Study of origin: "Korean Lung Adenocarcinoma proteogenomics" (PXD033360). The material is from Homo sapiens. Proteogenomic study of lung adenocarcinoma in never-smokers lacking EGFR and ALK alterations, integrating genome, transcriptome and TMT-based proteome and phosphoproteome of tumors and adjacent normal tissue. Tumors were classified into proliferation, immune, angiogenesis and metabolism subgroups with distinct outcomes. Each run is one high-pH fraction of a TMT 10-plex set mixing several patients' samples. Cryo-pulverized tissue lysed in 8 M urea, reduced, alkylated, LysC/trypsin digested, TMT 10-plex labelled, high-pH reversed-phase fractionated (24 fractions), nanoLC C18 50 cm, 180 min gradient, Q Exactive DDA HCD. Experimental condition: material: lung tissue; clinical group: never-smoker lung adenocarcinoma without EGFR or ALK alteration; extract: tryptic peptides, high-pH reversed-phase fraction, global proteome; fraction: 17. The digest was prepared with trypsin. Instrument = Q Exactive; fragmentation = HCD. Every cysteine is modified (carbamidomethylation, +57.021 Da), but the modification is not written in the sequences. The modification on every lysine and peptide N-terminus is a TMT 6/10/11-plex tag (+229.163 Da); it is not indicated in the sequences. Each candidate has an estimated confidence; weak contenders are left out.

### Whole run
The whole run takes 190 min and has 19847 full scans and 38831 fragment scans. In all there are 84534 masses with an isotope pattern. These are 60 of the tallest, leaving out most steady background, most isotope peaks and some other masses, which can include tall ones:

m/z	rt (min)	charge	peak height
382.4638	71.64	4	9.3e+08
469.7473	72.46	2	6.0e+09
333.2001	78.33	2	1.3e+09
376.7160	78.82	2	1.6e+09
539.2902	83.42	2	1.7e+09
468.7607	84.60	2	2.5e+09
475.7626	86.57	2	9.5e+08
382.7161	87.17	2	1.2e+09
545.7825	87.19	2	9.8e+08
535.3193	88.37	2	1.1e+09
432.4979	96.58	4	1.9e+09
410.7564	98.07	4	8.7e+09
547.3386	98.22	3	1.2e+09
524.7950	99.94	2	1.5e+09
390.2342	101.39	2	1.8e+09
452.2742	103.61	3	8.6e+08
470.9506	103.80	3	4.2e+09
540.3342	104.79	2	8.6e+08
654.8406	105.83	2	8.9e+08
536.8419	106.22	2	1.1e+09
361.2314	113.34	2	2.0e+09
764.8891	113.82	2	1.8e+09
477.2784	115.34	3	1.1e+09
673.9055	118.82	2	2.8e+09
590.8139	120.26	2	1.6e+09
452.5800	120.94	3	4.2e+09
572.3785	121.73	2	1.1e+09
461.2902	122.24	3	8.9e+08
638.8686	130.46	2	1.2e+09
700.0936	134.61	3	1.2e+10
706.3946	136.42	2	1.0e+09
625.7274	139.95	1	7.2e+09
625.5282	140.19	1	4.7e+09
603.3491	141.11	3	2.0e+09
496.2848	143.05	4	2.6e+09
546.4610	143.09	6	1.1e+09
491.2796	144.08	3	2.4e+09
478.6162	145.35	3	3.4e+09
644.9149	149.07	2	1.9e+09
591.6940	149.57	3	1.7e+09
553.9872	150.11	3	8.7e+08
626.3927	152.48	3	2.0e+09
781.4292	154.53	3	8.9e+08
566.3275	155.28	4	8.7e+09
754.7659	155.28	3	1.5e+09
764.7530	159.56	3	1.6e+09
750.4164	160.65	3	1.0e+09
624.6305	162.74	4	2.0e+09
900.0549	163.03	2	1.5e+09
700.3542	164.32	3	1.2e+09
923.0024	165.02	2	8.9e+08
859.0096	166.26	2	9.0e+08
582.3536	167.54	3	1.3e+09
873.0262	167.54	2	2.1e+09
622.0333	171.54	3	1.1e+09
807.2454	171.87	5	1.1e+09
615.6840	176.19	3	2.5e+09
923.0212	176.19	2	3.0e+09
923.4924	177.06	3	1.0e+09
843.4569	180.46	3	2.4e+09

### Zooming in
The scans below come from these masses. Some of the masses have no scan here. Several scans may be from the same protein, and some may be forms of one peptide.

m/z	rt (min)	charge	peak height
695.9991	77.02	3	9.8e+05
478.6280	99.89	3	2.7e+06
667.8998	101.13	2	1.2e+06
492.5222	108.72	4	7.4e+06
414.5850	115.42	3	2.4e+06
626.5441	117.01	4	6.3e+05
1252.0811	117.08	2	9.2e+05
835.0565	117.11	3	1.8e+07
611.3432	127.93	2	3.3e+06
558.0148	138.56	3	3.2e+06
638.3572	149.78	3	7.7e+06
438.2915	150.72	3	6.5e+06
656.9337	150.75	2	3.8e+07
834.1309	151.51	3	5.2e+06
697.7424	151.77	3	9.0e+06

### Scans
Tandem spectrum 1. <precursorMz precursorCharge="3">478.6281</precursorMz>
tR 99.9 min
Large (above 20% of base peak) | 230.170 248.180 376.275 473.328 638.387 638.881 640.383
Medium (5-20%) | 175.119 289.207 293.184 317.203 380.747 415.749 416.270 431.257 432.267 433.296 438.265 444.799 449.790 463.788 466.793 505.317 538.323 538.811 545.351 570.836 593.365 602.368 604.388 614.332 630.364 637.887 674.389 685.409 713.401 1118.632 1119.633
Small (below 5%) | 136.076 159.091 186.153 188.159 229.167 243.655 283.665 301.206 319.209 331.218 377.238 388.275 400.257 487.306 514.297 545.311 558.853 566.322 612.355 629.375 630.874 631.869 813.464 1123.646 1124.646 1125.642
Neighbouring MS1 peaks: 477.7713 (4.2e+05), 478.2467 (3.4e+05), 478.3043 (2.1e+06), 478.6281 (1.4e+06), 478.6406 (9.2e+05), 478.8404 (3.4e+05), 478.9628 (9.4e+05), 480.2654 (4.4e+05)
Fragment annotation: 376.275: y1 +K, 505.317: y2 +E, 604.388: y3 +V, 380.747: y4^2 +R, 331.218: b1 +T, 432.267: b2 +T, 545.351: b3 +L, 674.389: b4 +E, 415.749: b5^2 +R, 487.306: y2-H2O, 813.464: b5-NH3, 230.170: intact tag
Sequence: TTLERVEK [fairly confident, 90%]

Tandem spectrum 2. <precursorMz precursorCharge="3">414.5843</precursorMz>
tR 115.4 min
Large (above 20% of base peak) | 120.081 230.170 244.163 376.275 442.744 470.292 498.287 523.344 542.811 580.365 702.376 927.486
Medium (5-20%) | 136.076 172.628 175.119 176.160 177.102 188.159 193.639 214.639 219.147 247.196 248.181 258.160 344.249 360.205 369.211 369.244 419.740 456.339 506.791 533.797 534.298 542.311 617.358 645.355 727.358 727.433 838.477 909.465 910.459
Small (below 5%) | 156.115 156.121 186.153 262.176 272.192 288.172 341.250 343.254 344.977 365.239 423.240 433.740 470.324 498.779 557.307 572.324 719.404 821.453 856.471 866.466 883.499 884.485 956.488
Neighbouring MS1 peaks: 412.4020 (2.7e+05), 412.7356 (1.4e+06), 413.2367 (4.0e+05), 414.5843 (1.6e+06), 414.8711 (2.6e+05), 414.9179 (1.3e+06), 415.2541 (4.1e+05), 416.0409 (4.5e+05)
Fragment annotation: none
Sequence: unassigned

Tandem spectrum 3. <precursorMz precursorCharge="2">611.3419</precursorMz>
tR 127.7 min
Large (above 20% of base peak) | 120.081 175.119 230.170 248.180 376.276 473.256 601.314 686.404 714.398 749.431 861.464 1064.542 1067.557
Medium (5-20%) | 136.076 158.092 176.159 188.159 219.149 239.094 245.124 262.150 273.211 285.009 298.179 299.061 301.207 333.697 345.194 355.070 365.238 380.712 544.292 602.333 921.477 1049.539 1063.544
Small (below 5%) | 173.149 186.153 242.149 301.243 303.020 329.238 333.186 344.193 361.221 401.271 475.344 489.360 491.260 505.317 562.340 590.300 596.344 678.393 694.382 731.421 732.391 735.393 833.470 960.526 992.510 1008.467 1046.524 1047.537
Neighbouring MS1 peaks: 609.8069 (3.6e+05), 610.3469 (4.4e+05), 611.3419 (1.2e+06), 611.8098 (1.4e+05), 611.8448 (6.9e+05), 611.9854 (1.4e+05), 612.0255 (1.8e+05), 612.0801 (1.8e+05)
Fragment annotation: 175.119: y1 +R, 262.150: y2 +S, 361.221: y3 +V, 678.393: y6 +GIF, 749.431: y7 +A, 921.477: y9 +GD, 301.207: b1 +A, 473.256: b3 +GD, 544.292: b4 +A, 601.314: b5 +G, 714.398: b6 +I, 861.464: b7 +F, 960.526: b8 +V, 158.092: y1-NH3, 245.124: y2-NH3, 344.193: y3-NH3, 491.260: y4-NH3, 731.421: y7-H2O, 273.211: a1, 686.404: a6, 833.470: a7, 602.333: prec-H2O^2, 242.149: AGI internal, 120.081: imm. F, 230.170: intact tag
Sequence: AGDAGIFVSR [confident, 99%]

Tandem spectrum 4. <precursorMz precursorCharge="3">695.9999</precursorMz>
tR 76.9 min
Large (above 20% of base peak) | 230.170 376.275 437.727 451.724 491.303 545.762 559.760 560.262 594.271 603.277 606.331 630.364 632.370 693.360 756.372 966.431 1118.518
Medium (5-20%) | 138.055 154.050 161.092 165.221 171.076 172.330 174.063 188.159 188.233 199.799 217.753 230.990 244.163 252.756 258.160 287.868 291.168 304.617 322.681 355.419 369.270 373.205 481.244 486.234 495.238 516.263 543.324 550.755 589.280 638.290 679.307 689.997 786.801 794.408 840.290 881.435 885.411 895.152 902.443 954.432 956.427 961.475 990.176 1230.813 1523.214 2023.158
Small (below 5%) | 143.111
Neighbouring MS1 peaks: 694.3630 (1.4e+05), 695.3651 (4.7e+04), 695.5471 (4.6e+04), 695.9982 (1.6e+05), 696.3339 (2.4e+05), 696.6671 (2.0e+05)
Fragment annotation: 376.275: y1 +K, 491.303: y2 +D, 606.331: y3 +D, 693.360: y4 +S, 794.408: y5 +T, 881.435: y6 +S, 258.160: b2^2 +RE, 322.681: b3^2 +E, 902.443: b5 +EE, 451.724: b5^2, 495.238: b6^2 +S, 1118.518: b7 +E, 559.760: b7^2, 603.277: b8^2 +S, 756.372: b4-NH3, 885.411: b5-NH3, 486.234: b6-H2O^2, 550.755: b7-H2O^2, 594.271: b8-H2O^2, 689.997: prec-H2O^3, 230.170: intact tag, 560.262: b7^2 M+1
Sequence: REEEESESSTSDDK [confident, 99%]

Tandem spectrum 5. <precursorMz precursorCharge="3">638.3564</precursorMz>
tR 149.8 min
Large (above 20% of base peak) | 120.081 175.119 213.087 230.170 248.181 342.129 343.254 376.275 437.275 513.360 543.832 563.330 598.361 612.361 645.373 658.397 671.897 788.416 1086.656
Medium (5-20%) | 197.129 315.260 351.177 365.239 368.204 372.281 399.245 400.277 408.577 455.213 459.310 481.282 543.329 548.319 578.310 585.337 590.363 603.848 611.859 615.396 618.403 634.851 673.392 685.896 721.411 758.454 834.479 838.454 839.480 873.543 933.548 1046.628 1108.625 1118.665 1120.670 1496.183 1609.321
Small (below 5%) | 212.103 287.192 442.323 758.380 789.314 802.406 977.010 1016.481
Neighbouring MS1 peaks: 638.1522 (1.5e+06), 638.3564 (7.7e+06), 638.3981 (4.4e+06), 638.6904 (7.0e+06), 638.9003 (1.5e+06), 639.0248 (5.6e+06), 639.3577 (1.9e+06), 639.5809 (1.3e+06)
Fragment annotation: 175.119: y1 +R, 548.319: y4 +PYL, 645.373: y5 +P, 758.454: y6 +L, 563.330: y9^2 +PNR, 287.192: b1 +G, 400.277: b2 +L, 513.360: b3 +L, 673.392: b4 +C, 788.416: b5 +D, 578.310: b8^2 +PNR, 634.851: b9^2 +L, 1108.625: y9-NH3, 372.281: a2, 368.204: PNR internal, 230.170: intact tag
Sequence: GLLCDPNRLPPYLR [confident, 99%]

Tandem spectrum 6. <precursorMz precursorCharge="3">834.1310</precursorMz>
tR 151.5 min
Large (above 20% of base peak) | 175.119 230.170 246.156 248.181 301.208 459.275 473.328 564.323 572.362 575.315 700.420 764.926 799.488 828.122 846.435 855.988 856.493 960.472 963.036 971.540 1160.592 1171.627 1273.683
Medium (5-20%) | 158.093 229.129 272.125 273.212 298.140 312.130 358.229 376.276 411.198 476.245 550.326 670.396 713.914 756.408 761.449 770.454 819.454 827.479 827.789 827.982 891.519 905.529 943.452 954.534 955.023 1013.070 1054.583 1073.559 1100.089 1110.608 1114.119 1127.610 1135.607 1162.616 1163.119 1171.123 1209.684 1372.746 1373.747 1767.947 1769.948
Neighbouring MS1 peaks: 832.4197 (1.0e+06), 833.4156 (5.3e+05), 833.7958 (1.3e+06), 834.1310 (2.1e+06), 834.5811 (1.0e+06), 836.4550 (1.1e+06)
Fragment annotation: 175.119: y1 +R, 246.156: y2 +A, 476.245: y4 +TE, 575.315: y5 +V, 846.435: y8 +GVD, 960.472: y9 +N, 1073.559: y10 +I, 1160.592: y11 +S, 1273.683: y12 +L, 1372.746: y13 +V, 764.926: y14^2 +R, 1100.089: y21^2, 301.208: b1 +A, 358.229: b2 +G, 459.275: b3 +T, 572.362: b4 +L, 700.420: b5 +Q, 799.488: b6 +V, 971.540: b8 +GD, 564.323: b9^2 +R, 670.396: b11^2 +VL, 713.914: b12^2 +S, 770.454: b13^2 +I, 827.479: b14^2 +N, 855.988: b15^2 +G, 905.529: b16^2 +V, 963.036: b17^2 +D, 1127.610: b20^2 +VTE, 158.093: y1-NH3, 229.129: y2-NH3, 943.452: y9-NH3, 756.408: y14-NH3^2, 1110.608: b9-NH3, 1209.684: b10-NH3, 761.449: b13-H2O^2, 1054.583: b19-NH3^2, 273.212: a1, 827.789: prec-H2O^3, 828.122: prec-NH3^3, 272.125: VGD internal, 230.170: intact tag, 827.982: b14^2 M+1, 856.493: b15^2 M+1, 1373.747: y13 M+1
Sequence: AGTLQVGDRVLSINGVDVTEAR picked at isotope +1 [confident, 99%]

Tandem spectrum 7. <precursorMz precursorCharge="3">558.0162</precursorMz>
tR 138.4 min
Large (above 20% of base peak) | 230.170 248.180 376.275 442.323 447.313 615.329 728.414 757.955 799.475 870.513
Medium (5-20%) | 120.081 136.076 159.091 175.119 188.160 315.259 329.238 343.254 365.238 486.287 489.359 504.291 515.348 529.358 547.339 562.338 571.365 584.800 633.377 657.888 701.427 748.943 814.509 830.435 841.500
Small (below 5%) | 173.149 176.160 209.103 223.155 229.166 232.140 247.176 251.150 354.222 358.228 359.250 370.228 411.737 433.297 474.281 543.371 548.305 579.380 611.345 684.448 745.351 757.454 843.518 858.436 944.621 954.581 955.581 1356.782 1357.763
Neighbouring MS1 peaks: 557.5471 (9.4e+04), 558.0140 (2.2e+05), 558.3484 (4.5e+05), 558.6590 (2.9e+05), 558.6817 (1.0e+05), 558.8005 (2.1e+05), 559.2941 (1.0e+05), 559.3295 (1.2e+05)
Fragment annotation: 376.275: y1 +K, 944.621: y5, 529.358: y6^2 +I, 358.228: b1 +Q, 486.287: b2 +Q, 615.329: b3 +E, 728.414: b4 +I, 841.500: b5 +I, 954.581: b6 +L, 359.250: y1-NH3, 515.348: y2-NH3, 701.427: y3-NH3, 814.509: y4-NH3, 159.091: imm. W, 230.170: intact tag, 955.581: b6 M+1
Sequence: QQEIILWRK [confident, 99%]

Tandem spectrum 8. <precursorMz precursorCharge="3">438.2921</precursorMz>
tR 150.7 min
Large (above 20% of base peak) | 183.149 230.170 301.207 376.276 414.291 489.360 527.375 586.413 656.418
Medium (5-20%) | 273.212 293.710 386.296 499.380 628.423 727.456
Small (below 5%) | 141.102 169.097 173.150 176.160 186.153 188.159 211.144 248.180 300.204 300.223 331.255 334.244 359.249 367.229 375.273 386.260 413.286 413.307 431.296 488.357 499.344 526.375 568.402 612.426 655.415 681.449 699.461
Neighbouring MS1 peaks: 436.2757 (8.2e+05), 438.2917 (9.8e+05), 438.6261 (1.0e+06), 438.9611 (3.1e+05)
Fragment annotation: 376.276: y1 +K, 489.360: y2 +L, 586.413: y3 +P, 293.710: y3^2, 301.207: b1 +A, 414.291: b2 +L, 527.375: b3 +L, 656.418: b4 +E, 727.456: b5 +A, 359.249: y1-NH3, 568.402: y3-H2O, 273.212: a1, 386.296: a2, 499.380: a3, 628.423: a4, 699.461: a5, 141.102: AP-CO internal, 169.097: AP internal, 183.149: PL-CO internal, 211.144: PL internal, 230.170: intact tag
Sequence: ALLEAPLK [confident, 99%]

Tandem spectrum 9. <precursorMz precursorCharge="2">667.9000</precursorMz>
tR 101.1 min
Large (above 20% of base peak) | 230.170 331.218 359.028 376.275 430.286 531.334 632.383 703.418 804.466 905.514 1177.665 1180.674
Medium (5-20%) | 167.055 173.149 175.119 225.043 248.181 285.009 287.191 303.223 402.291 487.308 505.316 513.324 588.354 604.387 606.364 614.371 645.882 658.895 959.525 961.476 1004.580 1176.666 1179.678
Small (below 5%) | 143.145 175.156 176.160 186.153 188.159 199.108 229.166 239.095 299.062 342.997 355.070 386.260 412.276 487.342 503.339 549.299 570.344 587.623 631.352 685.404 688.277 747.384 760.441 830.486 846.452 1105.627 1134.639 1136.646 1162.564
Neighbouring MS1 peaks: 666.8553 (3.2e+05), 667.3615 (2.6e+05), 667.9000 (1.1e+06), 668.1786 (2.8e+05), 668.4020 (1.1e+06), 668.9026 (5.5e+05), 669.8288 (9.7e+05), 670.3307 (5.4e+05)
Fragment annotation: 376.275: y1 +K, 505.316: y2 +E, 606.364: y3 +T, 703.418: y4 +P, 804.466: y5 +T, 905.514: y6 +T, 1004.580: y7 +V, 331.218: b1 +T, 430.286: b2 +V, 531.334: b3 +T, 632.383: b4 +T, 830.486: b6 +PT, 959.525: b7 +E, 487.308: y2-H2O, 588.354: y3-H2O, 685.404: y4-H2O, 412.276: b2-H2O, 513.324: b3-H2O, 614.371: b4-H2O, 303.223: a1, 402.291: a2, 503.339: a3, 604.387: a4, 658.895: prec-H2O^2, 199.108: TP internal, 230.170: intact tag
Sequence: TVTTPTEK [confident, 99%]

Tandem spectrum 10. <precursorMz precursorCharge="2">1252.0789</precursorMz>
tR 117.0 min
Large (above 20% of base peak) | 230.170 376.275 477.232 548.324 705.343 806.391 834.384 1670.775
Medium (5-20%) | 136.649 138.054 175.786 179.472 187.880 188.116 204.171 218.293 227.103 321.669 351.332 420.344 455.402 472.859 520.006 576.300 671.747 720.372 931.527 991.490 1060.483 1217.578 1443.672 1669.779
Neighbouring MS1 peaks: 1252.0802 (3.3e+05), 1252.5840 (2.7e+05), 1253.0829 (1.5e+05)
Fragment annotation: 376.275: y1 +K, 548.324: y3 +GD, 720.372: y5 +GD, 991.490: y8 +AAE, 1217.578: y10 +PE, 1443.672: y12 +PE, 1669.779: y14 +PE, 477.232: b2 +SC, 576.300: b3 +V, 705.343: b4 +E, 834.384: b5 +E, 1060.483: b7 +PE, 806.391: a5, 227.103: EP internal, 230.170: intact tag, 1670.775: y14 M+1
Sequence: SCVEEPEPEPEAAEGDGDK [confident, 99%]

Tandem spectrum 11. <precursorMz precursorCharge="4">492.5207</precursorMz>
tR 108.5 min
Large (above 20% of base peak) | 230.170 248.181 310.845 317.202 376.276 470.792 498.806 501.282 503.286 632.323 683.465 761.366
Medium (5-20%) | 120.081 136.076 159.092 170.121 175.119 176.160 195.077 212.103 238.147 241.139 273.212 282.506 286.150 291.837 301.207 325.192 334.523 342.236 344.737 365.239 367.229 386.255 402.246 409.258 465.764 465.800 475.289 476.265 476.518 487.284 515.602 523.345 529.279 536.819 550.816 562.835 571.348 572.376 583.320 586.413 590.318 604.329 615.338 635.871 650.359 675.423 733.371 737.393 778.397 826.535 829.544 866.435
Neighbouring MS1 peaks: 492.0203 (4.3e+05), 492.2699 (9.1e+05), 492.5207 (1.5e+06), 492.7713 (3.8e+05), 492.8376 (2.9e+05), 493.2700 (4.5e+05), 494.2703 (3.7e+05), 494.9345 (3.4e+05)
Fragment annotation: 376.276: y1 +K, 344.737: y4^2 +VGR, 409.258: y5^2 +E, 465.800: y6^2 +I, 317.202: b1 +S, 503.286: b2 +W, 632.323: b3 +E, 761.366: b4 +E, 572.376: y3-NH3, 475.289: a2, 604.329: a3, 733.371: a4, 476.265: prec-CH4SO^4, 159.092: imm. W, 230.170: intact tag, 476.518: prec-CH4SO^4 M+1
Sequence: SWEEQM[Oxidation]IEVGRK picked at isotope +1 [fairly confident, 90%]

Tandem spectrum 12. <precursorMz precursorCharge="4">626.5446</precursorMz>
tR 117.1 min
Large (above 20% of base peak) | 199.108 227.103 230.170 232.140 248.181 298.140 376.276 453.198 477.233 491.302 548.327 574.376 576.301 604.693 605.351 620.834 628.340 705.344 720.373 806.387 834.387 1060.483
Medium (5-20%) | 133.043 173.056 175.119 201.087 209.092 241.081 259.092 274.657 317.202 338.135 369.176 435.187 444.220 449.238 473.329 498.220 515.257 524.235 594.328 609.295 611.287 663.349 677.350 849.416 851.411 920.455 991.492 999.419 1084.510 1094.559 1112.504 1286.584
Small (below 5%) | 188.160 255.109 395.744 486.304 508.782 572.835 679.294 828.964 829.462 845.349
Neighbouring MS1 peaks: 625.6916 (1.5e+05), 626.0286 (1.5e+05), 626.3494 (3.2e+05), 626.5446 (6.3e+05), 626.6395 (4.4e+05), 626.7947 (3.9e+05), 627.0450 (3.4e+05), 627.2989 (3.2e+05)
The same neutral mass as scan 10, at another charge and at about the same time. The peaks in common include that scan's b3, b4, b5, b7, y1, y3, y5 and y8.
Fragment annotation: 376.276: y1 +K, 491.302: y2 +D, 548.327: y3 +G, 663.349: y4 +D, 720.373: y5 +G, 849.416: y6 +E, 920.455: y7 +A, 991.492: y8 +A, 609.295: y10^2 +PE, 317.202: b1 +S, 477.233: b2 +C, 576.301: b3 +V, 705.344: b4 +E, 834.387: b5 +E, 1060.483: b7 +PE, 1286.584: b9 +PE, 449.238: a2, 677.350: a4, 806.387: a5, 173.056: GD internal, 199.108: EP-CO internal, 201.087: EA internal, 209.092: EP-H2O internal, 227.103: EP internal, 241.081: EE-H2O internal, 259.092: EE internal, 298.140: PEA internal, 369.176: PEAA internal, 453.198: EPEP internal, 498.220: PEAAE internal, 524.235: PEPEA internal, 679.294: PEPEPE internal, 133.043: imm. C(cam), 230.170: intact tag
Sequence: SCVEEPEPEPEAAEGDGDK [confident, 99%]

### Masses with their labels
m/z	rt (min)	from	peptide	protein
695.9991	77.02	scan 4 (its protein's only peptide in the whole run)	REEEESESSTSDDK	MTERF4 (rests on one peptide)
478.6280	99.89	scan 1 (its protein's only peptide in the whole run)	TTLERVEK	MAN2C1 (rests on one peptide)
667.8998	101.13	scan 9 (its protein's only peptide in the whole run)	TVTTPTEK	OGFRL1 (rests on one peptide)
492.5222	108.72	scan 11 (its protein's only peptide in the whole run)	SWEEQM[Oxidation]IEVGRK picked at isotope +1	TFAM (rests on one peptide)
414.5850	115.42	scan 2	no label	-
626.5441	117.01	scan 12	SCVEEPEPEPEAAEGDGDK	HDGF
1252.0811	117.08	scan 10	SCVEEPEPEPEAAEGDGDK	HDGF
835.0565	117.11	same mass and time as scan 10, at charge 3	SCVEEPEPEPEAAEGDGDK	HDGF
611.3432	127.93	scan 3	AGDAGIFVSR	SCRIB
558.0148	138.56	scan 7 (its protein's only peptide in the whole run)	QQEIILWRK	VPS26A (rests on one peptide)
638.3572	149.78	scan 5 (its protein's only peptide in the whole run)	GLLCDPNRLPPYLR	MELTF (rests on one peptide)
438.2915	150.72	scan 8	ALLEAPLK	LTBP2
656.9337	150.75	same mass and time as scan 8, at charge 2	ALLEAPLK	LTBP2
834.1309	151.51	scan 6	AGTLQVGDRVLSINGVDVTEAR picked at isotope +1	SCRIB
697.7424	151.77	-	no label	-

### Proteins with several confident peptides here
- Scans 3 and 6: 2 peptides of Protein scribble homolog (SCRIB, Q14160). These scans cover residues 887-896 and 906-927 of its 1655 residues.